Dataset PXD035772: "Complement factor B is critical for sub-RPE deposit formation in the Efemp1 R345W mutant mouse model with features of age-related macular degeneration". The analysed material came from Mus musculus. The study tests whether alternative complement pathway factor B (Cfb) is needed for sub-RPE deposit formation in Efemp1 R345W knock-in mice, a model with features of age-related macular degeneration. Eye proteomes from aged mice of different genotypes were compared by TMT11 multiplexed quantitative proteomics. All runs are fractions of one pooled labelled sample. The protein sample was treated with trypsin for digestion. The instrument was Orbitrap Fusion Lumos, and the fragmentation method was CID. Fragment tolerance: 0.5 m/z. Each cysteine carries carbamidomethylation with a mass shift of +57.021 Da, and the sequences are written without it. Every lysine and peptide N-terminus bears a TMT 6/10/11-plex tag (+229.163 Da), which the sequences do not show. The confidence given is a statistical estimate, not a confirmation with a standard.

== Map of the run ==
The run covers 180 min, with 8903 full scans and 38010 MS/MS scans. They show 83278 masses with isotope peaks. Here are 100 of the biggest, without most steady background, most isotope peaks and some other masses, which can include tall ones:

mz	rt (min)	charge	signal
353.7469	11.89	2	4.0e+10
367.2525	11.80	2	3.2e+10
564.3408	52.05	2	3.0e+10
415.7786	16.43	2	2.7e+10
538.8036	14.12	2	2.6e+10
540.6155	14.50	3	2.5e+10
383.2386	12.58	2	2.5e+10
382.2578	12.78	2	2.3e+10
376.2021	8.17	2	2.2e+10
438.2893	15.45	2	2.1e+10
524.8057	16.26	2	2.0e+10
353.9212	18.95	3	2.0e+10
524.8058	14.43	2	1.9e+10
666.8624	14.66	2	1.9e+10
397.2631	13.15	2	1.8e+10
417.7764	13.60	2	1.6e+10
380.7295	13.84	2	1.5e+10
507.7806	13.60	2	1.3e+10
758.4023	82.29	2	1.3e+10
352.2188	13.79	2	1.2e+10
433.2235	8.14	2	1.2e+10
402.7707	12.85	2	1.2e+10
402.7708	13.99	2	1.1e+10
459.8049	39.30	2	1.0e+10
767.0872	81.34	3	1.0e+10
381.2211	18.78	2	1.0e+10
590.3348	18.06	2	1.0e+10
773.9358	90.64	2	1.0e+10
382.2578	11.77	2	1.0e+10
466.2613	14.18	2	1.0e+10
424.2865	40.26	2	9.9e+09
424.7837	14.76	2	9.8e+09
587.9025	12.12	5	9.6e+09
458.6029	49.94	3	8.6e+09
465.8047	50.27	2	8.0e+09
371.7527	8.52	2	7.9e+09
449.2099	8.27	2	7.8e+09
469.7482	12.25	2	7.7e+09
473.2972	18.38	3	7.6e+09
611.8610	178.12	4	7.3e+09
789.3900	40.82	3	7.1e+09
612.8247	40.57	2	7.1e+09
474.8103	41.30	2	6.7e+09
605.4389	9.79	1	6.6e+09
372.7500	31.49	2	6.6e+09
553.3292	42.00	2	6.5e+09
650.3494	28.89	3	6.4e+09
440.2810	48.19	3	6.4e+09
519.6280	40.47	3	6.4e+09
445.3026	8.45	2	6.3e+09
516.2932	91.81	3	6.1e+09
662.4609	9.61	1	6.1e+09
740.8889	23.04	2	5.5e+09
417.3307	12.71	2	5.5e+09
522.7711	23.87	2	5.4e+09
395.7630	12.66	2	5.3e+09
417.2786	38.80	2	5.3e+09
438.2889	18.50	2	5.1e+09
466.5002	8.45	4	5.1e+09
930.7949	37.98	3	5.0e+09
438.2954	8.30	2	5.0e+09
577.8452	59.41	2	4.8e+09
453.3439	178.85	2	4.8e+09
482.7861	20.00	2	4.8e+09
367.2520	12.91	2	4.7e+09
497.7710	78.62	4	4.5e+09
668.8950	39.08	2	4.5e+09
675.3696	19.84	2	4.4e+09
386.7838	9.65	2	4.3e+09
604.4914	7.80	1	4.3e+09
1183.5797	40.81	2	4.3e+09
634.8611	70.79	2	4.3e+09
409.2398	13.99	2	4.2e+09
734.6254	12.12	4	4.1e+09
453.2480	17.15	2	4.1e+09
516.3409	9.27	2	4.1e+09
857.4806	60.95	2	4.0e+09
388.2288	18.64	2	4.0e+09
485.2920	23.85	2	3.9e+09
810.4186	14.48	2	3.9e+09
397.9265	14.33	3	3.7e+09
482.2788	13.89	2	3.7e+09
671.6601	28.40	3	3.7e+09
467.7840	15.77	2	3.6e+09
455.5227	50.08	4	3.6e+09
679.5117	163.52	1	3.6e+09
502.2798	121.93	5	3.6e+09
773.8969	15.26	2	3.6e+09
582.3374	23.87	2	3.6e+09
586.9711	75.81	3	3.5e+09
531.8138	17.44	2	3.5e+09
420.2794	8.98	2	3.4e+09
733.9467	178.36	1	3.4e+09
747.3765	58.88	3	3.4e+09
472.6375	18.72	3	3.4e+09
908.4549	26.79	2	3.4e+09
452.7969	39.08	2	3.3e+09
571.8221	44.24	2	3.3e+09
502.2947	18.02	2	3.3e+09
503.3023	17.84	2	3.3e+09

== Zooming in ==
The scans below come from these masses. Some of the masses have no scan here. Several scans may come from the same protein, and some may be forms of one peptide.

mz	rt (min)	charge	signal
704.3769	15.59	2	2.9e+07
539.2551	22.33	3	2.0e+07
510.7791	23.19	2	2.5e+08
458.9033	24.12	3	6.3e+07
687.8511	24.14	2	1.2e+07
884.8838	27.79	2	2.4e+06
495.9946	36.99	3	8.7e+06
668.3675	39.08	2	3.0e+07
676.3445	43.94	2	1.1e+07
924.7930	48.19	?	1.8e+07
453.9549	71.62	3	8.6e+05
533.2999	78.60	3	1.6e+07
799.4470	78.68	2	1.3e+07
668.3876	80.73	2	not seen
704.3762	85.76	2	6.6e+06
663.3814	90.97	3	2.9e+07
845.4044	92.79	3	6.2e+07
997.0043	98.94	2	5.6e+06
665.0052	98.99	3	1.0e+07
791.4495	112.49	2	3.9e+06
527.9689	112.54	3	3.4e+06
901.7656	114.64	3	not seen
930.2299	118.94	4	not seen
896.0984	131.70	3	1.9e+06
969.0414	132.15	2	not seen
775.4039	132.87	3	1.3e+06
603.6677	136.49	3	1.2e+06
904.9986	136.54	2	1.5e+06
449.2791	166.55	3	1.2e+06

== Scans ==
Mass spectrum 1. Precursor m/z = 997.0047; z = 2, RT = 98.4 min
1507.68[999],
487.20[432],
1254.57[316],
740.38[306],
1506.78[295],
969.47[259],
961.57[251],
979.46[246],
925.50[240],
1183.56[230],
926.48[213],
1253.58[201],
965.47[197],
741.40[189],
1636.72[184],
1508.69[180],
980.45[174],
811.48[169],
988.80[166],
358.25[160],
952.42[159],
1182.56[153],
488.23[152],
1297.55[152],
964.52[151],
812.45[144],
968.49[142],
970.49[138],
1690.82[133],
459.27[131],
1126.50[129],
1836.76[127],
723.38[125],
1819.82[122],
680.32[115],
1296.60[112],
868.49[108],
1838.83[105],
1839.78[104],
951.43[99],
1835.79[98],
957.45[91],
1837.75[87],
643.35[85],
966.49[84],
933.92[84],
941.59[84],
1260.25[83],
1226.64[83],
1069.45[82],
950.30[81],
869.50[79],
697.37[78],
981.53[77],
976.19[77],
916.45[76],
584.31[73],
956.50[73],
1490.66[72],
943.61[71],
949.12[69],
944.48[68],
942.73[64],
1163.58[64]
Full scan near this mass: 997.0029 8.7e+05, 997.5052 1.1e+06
Fragment annotation:
358.25 → b1
459.27 → a2
487.20 → b2
488.23 → b2 isotope
584.31 → b3
643.35 → y5
680.32 → b4-NH3
697.37 → b4
723.38 → y6-NH3
740.38 → y6
741.40 → y6 isotope
811.48 → b5
868.49 → b6
925.50 → b7
979.46 → y8-H2O or b8-NH3
1182.56 → y11
1253.58 → b10
1296.60 → y12
1506.78 → y14
Interpretation: QEPLNGGAPCPPLEER (confidence 0.99)

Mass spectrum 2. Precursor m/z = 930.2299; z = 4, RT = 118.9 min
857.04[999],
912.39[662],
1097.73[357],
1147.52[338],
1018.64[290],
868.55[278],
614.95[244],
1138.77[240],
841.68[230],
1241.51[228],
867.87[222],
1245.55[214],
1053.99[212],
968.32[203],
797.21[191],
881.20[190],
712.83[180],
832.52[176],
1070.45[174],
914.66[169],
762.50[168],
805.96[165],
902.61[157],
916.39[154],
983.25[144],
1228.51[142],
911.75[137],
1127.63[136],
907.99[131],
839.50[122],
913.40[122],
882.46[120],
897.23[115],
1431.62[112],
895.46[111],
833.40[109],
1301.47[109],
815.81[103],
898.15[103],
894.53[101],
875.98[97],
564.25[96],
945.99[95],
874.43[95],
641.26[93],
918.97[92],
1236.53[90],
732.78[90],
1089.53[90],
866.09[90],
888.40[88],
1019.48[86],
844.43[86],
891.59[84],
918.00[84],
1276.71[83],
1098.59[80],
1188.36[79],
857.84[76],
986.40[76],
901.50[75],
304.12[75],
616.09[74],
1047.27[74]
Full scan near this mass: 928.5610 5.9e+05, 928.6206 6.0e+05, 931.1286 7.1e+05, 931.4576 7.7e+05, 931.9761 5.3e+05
Fragment annotation:
304.12 → y2
564.25 → b8++
614.95 → b9++
712.83 → b11++
762.50 → b12++
805.96 → b13++
839.50 → y16++ or y8-NH3
841.68 → b14++
867.87 → y17++
901.50 → b6
911.75 → b25+++
968.32 → y19++ or y9-NH3
983.25 → b17-H2O++
1018.64 → y20++
1053.99 → y21++
1097.73 → y22++
1127.63 → b8 or b20++
1147.52 → y23++
1228.51 → b9
1236.53 → y12
1241.51 → b22++
1245.55 → y25++
1431.62 → b26++
Interpretation: EREEGAPETPVVSATTVGTLARPGPEPAPATDER via the M+1 peak (confidence 0.90)

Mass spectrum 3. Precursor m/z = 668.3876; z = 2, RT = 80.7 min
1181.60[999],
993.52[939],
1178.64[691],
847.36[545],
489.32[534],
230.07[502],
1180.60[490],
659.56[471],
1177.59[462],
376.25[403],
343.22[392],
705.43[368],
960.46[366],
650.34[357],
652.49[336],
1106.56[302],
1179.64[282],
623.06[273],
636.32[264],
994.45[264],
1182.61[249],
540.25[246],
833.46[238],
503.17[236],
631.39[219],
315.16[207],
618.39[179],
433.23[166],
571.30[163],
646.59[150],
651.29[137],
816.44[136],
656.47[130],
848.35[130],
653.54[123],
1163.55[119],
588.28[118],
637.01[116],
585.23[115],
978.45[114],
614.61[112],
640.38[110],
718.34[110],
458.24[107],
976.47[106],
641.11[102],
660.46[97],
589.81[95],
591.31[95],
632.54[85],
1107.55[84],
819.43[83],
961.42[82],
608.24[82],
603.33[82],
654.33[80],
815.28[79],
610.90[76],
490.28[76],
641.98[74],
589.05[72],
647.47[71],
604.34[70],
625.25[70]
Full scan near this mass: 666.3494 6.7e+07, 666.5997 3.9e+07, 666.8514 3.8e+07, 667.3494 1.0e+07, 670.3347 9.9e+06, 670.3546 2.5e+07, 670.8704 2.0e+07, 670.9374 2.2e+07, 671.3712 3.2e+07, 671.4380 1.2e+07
Fragment annotation:
315.16 → a1
343.22 → b1
376.25 → y1
489.32 → y2
490.28 → y2 isotope
503.17 → b2
603.33 → a3
618.39 → y3
631.39 → b3
632.54 → b3 isotope
659.56 → prec-H2O++
705.43 → y4
718.34 → b4
816.44 → y5-NH3
819.43 → a5
833.46 → y5
847.36 → b5
848.35 → b5 isotope
960.46 → b6
961.42 → b6 isotope
976.47 → y6-NH3
993.52 → y6
994.45 → y6 isotope
Interpretation: ICQSELK (confidence 0.99)

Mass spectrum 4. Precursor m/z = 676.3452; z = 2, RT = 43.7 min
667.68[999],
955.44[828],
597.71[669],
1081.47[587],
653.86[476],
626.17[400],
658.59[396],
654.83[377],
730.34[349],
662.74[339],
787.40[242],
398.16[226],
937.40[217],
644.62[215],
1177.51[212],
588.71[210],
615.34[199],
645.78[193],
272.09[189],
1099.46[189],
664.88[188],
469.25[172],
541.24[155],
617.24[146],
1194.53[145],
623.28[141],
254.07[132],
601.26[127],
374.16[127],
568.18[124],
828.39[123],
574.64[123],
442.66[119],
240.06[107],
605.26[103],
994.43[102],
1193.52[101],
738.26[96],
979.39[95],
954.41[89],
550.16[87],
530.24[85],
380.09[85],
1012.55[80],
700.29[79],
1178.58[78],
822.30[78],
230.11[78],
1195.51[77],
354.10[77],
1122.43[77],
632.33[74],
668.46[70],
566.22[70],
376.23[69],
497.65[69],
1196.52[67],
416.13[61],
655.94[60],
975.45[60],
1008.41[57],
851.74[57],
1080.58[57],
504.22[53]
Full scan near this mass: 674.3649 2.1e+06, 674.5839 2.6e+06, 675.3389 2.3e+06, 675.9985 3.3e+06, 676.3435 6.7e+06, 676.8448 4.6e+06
Fragment annotation:
272.09 → y2-H2O
376.23 → y6++
530.24 → b3
601.26 → b4
667.68 → prec-H2O++
700.29 → b5
822.30 → y7
828.39 → b6
975.45 → b7
1008.41 → y9
1177.51 → b9
1178.58 → b9 isotope
Interpretation: NGEAVQFSDR (confidence 0.90)

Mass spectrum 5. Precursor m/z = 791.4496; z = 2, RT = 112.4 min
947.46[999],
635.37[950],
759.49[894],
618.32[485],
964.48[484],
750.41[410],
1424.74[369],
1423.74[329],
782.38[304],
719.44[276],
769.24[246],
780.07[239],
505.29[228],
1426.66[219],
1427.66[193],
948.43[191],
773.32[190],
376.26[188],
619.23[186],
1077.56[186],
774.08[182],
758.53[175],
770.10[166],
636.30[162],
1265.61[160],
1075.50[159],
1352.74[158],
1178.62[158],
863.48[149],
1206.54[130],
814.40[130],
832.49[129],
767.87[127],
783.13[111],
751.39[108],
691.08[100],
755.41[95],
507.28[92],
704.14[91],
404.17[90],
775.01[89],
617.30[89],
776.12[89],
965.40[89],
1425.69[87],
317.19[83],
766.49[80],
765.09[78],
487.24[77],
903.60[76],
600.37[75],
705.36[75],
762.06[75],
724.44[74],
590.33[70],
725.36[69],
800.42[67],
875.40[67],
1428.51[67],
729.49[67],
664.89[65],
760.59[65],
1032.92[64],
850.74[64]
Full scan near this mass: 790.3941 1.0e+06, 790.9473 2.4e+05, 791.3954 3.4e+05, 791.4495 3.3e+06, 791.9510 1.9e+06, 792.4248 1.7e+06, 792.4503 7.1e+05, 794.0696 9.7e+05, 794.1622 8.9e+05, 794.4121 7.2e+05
Fragment annotation:
317.19 → b1
376.26 → y1 or a2
404.17 → b2
487.24 → b3-H2O
505.29 → b3
507.28 → y2
590.33 → a4
600.37 → b4-H2O
617.30 → y3-H2O
618.32 → b4
619.23 → b4 isotope
635.37 → y3
636.30 → y3 isotope
719.44 → b5
750.41 → y4
751.39 → y4 isotope
782.38 → prec-H2O++
814.40 → b6-H2O
832.49 → b6
863.48 → y5
947.46 → b7
948.43 → b7 isotope
964.48 → y6
965.40 → y6 isotope
1075.50 → b8
1077.56 → y7
1178.62 → y8
1206.54 → b9
1265.61 → y9
Interpretation: SSTITIDQMK (confidence 0.99)

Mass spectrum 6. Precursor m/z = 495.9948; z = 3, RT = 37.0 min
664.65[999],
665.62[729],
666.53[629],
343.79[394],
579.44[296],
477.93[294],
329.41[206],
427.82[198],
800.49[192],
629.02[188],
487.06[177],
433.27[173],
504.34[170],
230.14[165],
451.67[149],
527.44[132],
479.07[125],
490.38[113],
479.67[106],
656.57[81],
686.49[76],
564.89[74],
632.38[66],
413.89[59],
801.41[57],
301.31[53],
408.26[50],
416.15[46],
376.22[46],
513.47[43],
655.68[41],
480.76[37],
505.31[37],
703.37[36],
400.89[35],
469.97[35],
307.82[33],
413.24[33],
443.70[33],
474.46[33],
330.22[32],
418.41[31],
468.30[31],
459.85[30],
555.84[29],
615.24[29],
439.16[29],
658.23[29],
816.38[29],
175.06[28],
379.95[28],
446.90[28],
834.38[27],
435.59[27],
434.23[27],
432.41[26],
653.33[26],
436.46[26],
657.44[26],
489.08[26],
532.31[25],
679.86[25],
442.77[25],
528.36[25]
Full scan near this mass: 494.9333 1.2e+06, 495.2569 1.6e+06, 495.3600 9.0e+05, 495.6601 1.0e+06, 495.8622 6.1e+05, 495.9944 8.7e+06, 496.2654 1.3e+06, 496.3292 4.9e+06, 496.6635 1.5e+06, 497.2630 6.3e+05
Fragment annotation:
301.31 → a1
343.79 → b2++
376.22 → y1
400.89 → y6++
427.82 → b4++
433.27 → y2
434.23 → y2 isotope
490.38 → prec-H2O+++
504.34 → y3
505.31 → y3 isotope
527.44 → b6++
555.84 → b7++
579.44 → y7++
632.38 → y4
686.49 → b2
703.37 → y5
800.49 → y6
801.41 → y6 isotope
Interpretation: VKPAQAGK (confidence 0.99)

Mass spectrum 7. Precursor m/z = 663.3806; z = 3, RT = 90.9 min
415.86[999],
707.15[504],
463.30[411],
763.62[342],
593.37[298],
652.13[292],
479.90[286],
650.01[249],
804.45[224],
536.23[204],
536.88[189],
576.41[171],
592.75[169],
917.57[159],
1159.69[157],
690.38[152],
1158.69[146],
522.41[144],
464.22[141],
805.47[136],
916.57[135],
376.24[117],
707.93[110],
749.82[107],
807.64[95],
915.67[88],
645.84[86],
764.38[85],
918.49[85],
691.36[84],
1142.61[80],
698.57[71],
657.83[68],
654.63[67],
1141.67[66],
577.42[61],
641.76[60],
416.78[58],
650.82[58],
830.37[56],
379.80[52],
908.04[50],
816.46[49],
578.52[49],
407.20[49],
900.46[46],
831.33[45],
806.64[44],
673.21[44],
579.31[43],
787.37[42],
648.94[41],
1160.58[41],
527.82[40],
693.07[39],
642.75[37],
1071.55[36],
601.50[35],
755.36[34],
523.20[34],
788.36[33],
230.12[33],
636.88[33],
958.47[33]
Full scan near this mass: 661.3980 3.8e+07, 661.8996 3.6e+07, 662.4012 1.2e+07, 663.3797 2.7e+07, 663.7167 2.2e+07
Fragment annotation:
376.24 → y1
415.86 → b5++
463.30 → y2
464.22 → y2 isotope
479.90 → b6++
536.23 → b7++
576.41 → y3
577.42 → y3 isotope
592.75 → b8++
650.01 → b9++
690.38 → y4
691.36 → y4 isotope
707.15 → b10++
763.62 → b11++
804.45 → y5
805.47 → y5 isotope
830.37 → b5
917.57 → y6
918.49 → y6 isotope
958.47 → b6
1071.55 → b7
1141.67 → y8-NH3
1158.69 → y8
Interpretation: RSNQDQILNNLSK (confidence 0.99)

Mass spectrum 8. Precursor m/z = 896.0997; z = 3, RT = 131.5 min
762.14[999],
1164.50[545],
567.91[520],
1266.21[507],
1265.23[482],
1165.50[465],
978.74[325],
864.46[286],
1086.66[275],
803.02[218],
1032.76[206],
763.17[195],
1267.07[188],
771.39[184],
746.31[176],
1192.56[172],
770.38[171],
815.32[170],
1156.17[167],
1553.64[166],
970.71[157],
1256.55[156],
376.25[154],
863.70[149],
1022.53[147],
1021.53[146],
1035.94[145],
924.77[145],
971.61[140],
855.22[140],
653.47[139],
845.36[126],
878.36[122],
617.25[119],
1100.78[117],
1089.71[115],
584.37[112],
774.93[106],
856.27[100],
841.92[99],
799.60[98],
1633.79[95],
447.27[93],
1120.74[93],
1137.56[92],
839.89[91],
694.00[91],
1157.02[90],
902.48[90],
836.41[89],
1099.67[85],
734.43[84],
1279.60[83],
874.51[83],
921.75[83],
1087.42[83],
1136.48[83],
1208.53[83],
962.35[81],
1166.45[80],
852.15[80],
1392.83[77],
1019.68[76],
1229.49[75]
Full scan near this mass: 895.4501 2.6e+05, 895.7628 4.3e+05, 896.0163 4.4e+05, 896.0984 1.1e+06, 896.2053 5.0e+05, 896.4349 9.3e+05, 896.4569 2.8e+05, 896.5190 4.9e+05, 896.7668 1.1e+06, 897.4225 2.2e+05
Fragment annotation:
376.25 → y1
447.27 → y2
567.91 → y8++
617.25 → b3
746.31 → b4
762.14 → y11++
845.36 → b5
864.46 → y6
902.48 → b6
921.75 → y14++
978.74 → y7
1019.68 → b15++
1021.53 → a7
1035.94 → y16++
1120.74 → b17++
1136.48 → a8
1156.17 → b18++
1164.50 → b8 or y18++
Interpretation: EEEEVGFDWSDRNTNMAAK (confidence 0.99)

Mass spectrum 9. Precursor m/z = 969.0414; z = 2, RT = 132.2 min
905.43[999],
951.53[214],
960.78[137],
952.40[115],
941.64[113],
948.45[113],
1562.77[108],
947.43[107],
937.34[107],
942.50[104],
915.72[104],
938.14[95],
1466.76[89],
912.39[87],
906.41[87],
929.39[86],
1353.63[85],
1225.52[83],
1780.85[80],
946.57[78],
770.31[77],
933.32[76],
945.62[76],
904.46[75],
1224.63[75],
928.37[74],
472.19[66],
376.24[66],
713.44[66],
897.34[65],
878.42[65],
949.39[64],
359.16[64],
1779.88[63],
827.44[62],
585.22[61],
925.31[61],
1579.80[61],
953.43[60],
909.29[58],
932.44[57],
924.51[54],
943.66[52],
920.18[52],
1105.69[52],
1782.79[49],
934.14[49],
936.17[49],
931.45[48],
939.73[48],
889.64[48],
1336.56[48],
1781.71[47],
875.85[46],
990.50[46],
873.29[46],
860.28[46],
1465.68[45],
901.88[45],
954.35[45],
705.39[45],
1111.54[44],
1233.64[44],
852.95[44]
Fragment annotation:
376.24 → y1
472.19 → b2
585.22 → b3
705.39 → y4
713.44 → b4
827.44 → b5
929.39 → y6-H2O
947.43 → y6
990.50 → b6
1224.63 → y8
1465.68 → y10
Interpretation: EILQNYNQSLEK (confidence 0.90)

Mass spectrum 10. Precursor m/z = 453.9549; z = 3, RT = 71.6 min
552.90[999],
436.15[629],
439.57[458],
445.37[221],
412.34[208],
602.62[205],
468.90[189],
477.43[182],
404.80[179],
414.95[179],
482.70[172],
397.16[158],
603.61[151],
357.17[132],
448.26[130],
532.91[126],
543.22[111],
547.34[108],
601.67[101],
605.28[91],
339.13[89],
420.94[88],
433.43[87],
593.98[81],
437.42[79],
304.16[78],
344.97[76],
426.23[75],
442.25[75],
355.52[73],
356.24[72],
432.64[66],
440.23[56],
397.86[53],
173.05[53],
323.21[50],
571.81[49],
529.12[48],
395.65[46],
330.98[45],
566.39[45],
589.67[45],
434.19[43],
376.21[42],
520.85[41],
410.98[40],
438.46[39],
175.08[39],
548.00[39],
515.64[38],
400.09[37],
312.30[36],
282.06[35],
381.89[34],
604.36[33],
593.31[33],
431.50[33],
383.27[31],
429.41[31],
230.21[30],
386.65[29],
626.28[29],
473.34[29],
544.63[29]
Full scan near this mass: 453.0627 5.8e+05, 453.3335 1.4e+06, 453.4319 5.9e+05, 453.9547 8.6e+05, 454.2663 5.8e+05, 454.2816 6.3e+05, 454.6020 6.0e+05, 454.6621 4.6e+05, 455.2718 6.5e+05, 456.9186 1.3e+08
Fragment annotation: nothing assigned
Interpretation: no confident match

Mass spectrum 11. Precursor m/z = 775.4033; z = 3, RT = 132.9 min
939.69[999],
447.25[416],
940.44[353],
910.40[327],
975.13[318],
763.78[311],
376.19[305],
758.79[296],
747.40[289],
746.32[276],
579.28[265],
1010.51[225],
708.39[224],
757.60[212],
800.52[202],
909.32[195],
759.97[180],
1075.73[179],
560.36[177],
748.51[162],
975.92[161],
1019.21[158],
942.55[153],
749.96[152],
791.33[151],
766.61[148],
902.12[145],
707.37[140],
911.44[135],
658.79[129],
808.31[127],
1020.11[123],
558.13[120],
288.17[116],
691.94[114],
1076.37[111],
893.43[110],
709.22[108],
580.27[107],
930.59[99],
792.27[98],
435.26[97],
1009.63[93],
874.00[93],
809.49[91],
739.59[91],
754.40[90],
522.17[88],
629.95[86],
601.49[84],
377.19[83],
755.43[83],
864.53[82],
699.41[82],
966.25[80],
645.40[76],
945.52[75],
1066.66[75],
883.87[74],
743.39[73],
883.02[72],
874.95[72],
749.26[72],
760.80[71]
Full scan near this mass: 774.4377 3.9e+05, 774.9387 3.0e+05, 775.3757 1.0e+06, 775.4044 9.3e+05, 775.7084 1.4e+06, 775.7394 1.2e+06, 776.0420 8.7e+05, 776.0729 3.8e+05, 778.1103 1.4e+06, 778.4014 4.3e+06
Fragment annotation:
376.19 → y1
377.19 → y1 isotope
447.25 → y2
560.36 → y3
629.95 → b11++
645.40 → b5
691.94 → y10++
746.32 → b6
874.00 → b15-H2O++
883.02 → b15++
883.87 → y14++
930.59 → b16-H2O++
939.69 → b16++
940.44 → y15++
942.55 → b8
975.13 → b17++
1066.66 → y7
Interpretation: ASGISTPVSNDMCSQLAK (confidence 0.99)

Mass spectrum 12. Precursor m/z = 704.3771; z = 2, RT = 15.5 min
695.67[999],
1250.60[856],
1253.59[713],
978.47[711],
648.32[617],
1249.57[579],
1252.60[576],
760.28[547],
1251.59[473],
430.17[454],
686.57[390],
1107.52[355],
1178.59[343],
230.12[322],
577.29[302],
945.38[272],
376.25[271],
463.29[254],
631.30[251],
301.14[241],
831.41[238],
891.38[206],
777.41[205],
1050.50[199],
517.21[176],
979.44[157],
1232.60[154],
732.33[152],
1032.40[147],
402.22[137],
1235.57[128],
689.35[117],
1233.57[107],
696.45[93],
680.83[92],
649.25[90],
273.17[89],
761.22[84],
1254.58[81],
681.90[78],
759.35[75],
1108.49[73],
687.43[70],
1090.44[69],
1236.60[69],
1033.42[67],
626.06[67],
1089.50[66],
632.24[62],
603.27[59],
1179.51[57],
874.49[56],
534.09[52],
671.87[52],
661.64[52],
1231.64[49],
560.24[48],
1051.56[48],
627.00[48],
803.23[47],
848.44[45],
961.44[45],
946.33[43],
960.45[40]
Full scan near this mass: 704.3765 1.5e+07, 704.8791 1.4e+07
Fragment annotation:
273.17 → a1
301.14 → b1
376.25 → y1
402.22 → a2
430.17 → b2
463.29 → y2
517.21 → b3
560.24 → y3-NH3
577.29 → y3
603.27 → a4
631.30 → b4
632.24 → b4 isotope
648.32 → y4
649.25 → y4 isotope
695.67 → prec-H2O++
732.33 → a5
759.35 → y5-H2O
760.28 → b5
761.22 → b5 isotope
777.41 → y5
831.41 → b6
874.49 → y6-NH3
891.38 → y6
945.38 → b7
946.33 → b7 isotope
960.45 → y7-H2O
961.44 → y7-NH3
978.47 → y7
979.44 → y7 isotope
1032.40 → b8
1033.42 → b8 isotope
1089.50 → y8-H2O
1090.44 → y8-NH3
1107.52 → y8
1108.49 → y8 isotope
Interpretation: AESNEANSK (confidence 0.99)

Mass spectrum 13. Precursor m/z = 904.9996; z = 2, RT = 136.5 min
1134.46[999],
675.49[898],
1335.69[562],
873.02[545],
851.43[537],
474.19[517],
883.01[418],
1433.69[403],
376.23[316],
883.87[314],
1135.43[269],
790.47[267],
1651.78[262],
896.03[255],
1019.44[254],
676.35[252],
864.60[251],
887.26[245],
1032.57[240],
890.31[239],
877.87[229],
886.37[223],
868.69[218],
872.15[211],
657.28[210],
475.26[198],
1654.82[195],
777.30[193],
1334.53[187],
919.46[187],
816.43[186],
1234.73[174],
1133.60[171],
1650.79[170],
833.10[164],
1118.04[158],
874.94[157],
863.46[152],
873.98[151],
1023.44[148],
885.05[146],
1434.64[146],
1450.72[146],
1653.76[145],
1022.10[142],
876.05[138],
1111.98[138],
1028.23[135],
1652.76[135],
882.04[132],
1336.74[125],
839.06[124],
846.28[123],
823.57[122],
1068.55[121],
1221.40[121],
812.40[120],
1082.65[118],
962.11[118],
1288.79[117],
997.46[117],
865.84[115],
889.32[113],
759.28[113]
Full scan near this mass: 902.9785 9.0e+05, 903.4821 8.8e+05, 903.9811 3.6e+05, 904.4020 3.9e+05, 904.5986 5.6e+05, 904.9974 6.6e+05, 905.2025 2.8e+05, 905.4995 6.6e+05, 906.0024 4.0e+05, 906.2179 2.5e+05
Fragment annotation:
376.23 → y1
474.19 → b2
475.26 → y2
675.49 → y4
759.28 → b5-H2O
777.30 → b5
790.47 → y5
890.31 → b6
896.03 → prec-H2O++
919.46 → y6
1019.44 → b7
1032.57 → y7
1133.60 → y8
1134.46 → b8
1135.43 → b8 isotope
1221.40 → b9
1234.73 → y9
1334.53 → b10
1335.69 → y10
1336.74 → y10 isotope
1433.69 → b11
1434.64 → b11 isotope
1450.72 → y11
Interpretation: EDTTTLEDSLVK (confidence 0.99)

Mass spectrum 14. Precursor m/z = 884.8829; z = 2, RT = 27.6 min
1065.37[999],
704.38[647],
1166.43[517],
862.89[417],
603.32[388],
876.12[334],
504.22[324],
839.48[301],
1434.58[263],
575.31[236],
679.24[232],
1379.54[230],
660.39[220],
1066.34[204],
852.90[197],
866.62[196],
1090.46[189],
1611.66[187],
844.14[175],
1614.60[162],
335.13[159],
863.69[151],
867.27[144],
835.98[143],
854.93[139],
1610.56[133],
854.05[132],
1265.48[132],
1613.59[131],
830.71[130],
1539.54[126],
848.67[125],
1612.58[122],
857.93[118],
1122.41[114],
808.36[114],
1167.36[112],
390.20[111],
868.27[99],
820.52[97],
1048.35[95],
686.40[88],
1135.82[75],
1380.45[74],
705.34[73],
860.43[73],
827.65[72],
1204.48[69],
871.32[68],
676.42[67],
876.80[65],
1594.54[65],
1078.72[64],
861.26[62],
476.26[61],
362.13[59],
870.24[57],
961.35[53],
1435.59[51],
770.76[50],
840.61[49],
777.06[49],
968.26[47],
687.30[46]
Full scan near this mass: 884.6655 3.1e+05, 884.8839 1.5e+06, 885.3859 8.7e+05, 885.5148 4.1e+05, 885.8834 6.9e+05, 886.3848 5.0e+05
Fragment annotation:
335.13 → y2
362.13 → a1
390.20 → b1
476.26 → a2
504.22 → b2
575.31 → a3
603.32 → b3
676.42 → a4
679.24 → y5
686.40 → b4-H2O
704.38 → b4
705.34 → b4 isotope
808.36 → y6
876.12 → prec-H2O++
961.35 → b6
968.26 → y7
1048.35 → y8-NH3
1065.37 → y8
1066.34 → y8 isotope
1090.46 → b7
1166.43 → y9
1167.36 → y9 isotope
1204.48 → b8
1265.48 → y10
1379.54 → y11
1380.45 → y11 isotope
1434.58 → b10
1435.59 → b10 isotope
1594.54 → b11
Interpretation: CNVTPCENTECR (confidence 0.99)

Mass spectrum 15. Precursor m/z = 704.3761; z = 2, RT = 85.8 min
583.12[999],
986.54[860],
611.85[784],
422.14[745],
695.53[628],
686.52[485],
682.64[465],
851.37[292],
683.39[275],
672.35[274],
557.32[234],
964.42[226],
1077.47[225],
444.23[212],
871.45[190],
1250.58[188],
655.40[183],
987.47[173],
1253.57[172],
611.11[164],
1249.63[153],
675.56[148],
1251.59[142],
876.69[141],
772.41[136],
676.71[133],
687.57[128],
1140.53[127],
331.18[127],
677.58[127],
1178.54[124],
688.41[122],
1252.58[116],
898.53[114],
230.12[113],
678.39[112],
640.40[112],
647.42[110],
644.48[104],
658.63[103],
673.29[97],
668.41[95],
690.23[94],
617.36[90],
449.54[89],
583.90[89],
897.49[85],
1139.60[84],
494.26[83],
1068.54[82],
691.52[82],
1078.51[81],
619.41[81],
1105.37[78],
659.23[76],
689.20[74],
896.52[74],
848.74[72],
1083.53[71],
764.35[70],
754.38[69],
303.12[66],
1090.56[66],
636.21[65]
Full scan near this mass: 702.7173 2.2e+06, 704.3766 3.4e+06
Fragment annotation:
303.12 → a1
331.18 → b1
422.14 → y3
444.23 → b2
557.32 → b3
636.21 → y5
644.48 → b4
695.53 → prec-H2O++
754.38 → b5-H2O
764.35 → y6
772.41 → b5
851.37 → y7
871.45 → b6
964.42 → y8
986.54 → b7
987.47 → b7 isotope
1077.47 → y9
1078.51 → y9 isotope
Interpretation: TLISQVDSCR (confidence 0.99)

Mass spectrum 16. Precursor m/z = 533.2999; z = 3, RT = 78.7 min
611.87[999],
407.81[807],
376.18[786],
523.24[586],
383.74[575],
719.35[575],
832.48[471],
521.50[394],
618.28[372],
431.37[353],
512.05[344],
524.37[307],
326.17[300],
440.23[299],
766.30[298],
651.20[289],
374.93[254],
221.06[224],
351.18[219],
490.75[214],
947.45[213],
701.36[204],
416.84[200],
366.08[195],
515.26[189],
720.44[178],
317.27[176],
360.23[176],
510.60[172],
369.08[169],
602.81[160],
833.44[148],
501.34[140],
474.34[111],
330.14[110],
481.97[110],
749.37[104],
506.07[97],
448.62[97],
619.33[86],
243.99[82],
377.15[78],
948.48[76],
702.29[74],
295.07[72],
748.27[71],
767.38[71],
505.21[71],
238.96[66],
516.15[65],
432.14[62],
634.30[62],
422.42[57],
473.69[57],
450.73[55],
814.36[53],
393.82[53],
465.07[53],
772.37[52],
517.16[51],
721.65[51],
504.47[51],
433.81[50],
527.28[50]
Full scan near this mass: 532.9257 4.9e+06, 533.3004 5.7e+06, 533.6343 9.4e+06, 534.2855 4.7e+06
Compared with scan 5, this peptide measures about 15.99 Da heavier. Recurring here: that scan's b4, b5, b6 and b7. Moved by the same mass: that scan's y2 to 523.24, y3 to 651.20, y4 to 766.30.
Fragment annotation:
326.17 → y3++
351.18 → b5-H2O++
360.23 → b5++
376.18 → y1
377.15 → y1 isotope
383.74 → y4++
407.81 → b6-H2O++
416.84 → b6++
440.23 → y5++
474.34 → b7++
490.75 → y6++
523.24 → y2
602.81 → b9-H2O++
611.87 → b9++
618.28 → b4
619.33 → b4 isotope
634.30 → y3-NH3
651.20 → y3
701.36 → b5-H2O
702.29 → b5-H2O isotope
719.35 → b5
720.44 → b5 isotope
748.27 → y4-H2O
749.37 → y4-NH3
766.30 → y4
767.38 → y4 isotope
832.48 → b6
833.44 → b6 isotope
947.45 → b7
948.48 → b7 isotope
Interpretation: SSTITIDQM(ox)K (confidence 0.99)

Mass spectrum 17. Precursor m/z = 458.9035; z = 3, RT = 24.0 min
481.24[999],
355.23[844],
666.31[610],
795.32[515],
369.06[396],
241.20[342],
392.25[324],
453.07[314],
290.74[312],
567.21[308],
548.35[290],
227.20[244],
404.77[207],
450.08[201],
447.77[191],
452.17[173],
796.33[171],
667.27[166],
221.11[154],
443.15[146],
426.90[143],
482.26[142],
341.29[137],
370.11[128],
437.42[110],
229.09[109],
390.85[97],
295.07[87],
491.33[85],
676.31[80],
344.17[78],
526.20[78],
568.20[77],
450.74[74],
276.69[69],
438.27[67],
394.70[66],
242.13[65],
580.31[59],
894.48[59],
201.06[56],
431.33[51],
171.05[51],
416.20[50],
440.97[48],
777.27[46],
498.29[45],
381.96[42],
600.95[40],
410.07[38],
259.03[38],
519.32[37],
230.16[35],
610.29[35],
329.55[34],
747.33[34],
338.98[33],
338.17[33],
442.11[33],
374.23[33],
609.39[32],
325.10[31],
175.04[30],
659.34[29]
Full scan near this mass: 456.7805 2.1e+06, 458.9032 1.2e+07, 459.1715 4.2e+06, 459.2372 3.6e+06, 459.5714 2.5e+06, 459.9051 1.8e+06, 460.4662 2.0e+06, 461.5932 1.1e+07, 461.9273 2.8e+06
Fragment annotation:
175.04 → y1
241.20 → b3++
290.74 → b4++
338.17 → y2
344.17 → b2
355.23 → b5++
404.77 → b6++
447.77 → y7++
452.17 → y3
453.07 → prec-H2O+++
481.24 → b3
482.26 → b3 isotope
519.32 → b8++
567.21 → y4
568.20 → y4 isotope
580.31 → b4
600.95 → b9++
666.31 → y5
667.27 → y5 isotope
777.27 → y6-H2O
795.32 → y6
796.33 → y6 isotope
894.48 → y7
Interpretation: GGHVEVDNYR (confidence 0.99)

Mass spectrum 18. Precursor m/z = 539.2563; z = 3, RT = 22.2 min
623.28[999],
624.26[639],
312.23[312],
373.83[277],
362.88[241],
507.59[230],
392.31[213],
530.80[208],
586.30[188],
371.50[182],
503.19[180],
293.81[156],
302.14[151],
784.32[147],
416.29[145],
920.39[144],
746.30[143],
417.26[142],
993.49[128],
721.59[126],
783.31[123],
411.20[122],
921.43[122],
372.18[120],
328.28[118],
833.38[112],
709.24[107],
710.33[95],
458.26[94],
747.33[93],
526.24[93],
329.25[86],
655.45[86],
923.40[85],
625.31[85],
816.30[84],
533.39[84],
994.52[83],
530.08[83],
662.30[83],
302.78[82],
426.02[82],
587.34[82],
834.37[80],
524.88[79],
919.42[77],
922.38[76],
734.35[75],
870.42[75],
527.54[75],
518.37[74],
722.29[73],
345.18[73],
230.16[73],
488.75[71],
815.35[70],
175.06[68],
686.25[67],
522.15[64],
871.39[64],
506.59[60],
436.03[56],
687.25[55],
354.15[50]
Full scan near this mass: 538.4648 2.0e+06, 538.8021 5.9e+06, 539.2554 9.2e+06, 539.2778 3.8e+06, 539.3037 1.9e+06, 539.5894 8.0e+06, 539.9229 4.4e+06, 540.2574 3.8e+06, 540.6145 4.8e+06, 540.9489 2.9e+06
Fragment annotation:
175.06 → y1
312.23 → y2 or y5++
392.31 → y6++
411.20 → y3
458.26 → b2
526.24 → y4
533.39 → prec-H2O+++
586.30 → b3
587.34 → b3 isotope
623.28 → y5
721.59 → b10++
746.30 → b4
783.31 → y6
815.35 → b5-H2O
833.38 → b5
870.42 → y7
993.49 → b6
994.52 → b6 isotope
Interpretation: VEQCSCPDVHR (confidence 0.99)

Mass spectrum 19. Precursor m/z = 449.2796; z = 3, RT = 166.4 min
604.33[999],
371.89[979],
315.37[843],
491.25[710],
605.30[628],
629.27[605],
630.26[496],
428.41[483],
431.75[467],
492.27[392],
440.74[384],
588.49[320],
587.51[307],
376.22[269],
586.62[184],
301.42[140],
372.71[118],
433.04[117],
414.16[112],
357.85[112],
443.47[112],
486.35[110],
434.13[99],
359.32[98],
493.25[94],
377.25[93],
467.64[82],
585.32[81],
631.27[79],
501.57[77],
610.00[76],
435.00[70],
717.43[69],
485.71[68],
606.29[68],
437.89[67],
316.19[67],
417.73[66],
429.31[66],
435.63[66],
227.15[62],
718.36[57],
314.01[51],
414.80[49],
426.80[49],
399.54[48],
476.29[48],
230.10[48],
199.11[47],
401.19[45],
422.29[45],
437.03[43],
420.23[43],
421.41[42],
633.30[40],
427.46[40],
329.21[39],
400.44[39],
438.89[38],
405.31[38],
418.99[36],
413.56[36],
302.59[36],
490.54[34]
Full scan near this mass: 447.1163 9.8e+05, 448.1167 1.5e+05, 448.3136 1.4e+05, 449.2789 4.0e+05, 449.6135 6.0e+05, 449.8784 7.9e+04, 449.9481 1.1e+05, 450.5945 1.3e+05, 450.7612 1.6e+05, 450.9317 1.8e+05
Fragment annotation:
315.37 → b3++
359.32 → y4++
371.89 → b4++
376.22 → y1
377.25 → y1 isotope
428.41 → b5++
443.47 → prec-H2O+++
491.25 → y2
604.33 → y3
629.27 → b3
717.43 → y4
Interpretation: DRQLLDK (confidence 0.80)

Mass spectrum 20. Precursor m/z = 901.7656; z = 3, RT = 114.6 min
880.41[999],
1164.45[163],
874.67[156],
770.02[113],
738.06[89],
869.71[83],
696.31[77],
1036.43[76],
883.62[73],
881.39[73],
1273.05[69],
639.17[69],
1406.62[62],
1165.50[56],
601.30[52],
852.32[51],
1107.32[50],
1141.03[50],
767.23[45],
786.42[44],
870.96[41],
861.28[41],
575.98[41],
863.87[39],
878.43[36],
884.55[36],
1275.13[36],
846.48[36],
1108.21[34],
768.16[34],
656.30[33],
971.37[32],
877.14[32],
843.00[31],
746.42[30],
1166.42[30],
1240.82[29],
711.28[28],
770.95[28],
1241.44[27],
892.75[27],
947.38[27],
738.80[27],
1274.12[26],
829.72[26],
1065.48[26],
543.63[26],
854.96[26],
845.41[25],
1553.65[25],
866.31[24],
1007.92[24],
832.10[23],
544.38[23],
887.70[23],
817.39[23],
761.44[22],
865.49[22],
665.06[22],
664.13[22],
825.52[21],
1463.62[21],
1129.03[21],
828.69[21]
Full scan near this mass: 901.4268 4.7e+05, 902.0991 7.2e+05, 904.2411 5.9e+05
Fragment annotation:
746.42 → b4
770.02 → y11++
845.41 → b5
854.96 → b12++
880.41 → y6
881.39 → y6 isotope
1164.45 → b8
1165.50 → b8 isotope
Interpretation: EEEEVGFDWSDRNTNM(ox)AAK via the M+1 peak (confidence 0.55)

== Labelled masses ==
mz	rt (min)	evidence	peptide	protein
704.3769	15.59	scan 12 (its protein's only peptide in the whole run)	AESNEANSK	Bbs1 (rests on one peptide)
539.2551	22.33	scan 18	VEQCSCPDVHR	Sbspon
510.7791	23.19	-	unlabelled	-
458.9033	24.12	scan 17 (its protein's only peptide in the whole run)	GGHVEVDNYR	Dsc2 (rests on one peptide)
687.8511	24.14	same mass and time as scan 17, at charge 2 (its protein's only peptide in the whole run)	GGHVEVDNYR	Dsc2 (rests on one peptide)
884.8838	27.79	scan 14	CNVTPCENTECR	Adamtsl1
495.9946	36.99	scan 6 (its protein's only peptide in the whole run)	VKPAQAGK	Padi4 (rests on one peptide)
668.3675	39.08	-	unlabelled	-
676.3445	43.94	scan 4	NGEAVQFSDR	Adamtsl1
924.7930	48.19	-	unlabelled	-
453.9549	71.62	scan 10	unlabelled	-
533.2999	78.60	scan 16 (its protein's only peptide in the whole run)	SSTITIDQM(ox)K	Pdcd4 (rests on one peptide)
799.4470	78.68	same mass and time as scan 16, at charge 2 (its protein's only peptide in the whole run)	SSTITIDQM(ox)K	Pdcd4 (rests on one peptide)
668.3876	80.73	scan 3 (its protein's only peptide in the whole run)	ICQSELK	S100a3 (rests on one peptide)
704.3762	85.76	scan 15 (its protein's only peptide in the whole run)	TLISQVDSCR	Ccdc141 (rests on one peptide)
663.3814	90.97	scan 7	RSNQDQILNNLSK	Pcolce
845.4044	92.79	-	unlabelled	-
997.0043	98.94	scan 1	QEPLNGGAPCPPLEER	Sbspon
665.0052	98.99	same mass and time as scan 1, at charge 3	QEPLNGGAPCPPLEER	Sbspon
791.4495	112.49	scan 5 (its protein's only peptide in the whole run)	SSTITIDQMK	Pdcd4 (rests on one peptide)
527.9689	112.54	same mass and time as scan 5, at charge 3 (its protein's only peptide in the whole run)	SSTITIDQMK	Pdcd4 (rests on one peptide)
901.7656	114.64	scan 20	EEEEVGFDWSDRNTNM(ox)AAK via the M+1 peak (uncertain)	Plec, if the peptide is right
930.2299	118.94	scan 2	EREEGAPETPVVSATTVGTLARPGPEPAPATDER via the M+1 peak	Plec
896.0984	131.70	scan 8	EEEEVGFDWSDRNTNMAAK	Plec
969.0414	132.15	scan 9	EILQNYNQSLEK	Skic3
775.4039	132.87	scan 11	ASGISTPVSNDMCSQLAK	Adamtsl1
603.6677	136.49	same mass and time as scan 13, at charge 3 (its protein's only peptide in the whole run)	EDTTTLEDSLVK	Slc5a5 (rests on one peptide)
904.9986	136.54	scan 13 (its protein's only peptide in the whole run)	EDTTTLEDSLVK	Slc5a5 (rests on one peptide)
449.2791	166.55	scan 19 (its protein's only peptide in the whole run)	DRQLLDK (uncertain)	Plekhg3, if the peptide is right (rests on one peptide)

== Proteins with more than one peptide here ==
- Scans 1 and 18: 2 peptides of Somatomedin-B and thrombospondin type-1 domain-containing protein (Sbspon, Q3UPR9). These scans cover residues 103-118 and 250-260 of its 264 residues.
- Scans 2 and 8: 2 peptides of Plectin (Plec, Q9QXS1). These scans cover residues 150-183 and 781-799 of its 4691 residues. Scan 20 may belong here too.
- Scans 4, 11 and 14: 3 peptides of ADAMTS-like protein 1 (Adamtsl1, Q8BLI0). These scans cover residues 1192-1201, 1560-1577 and 1703-1714 of its 1745 residues.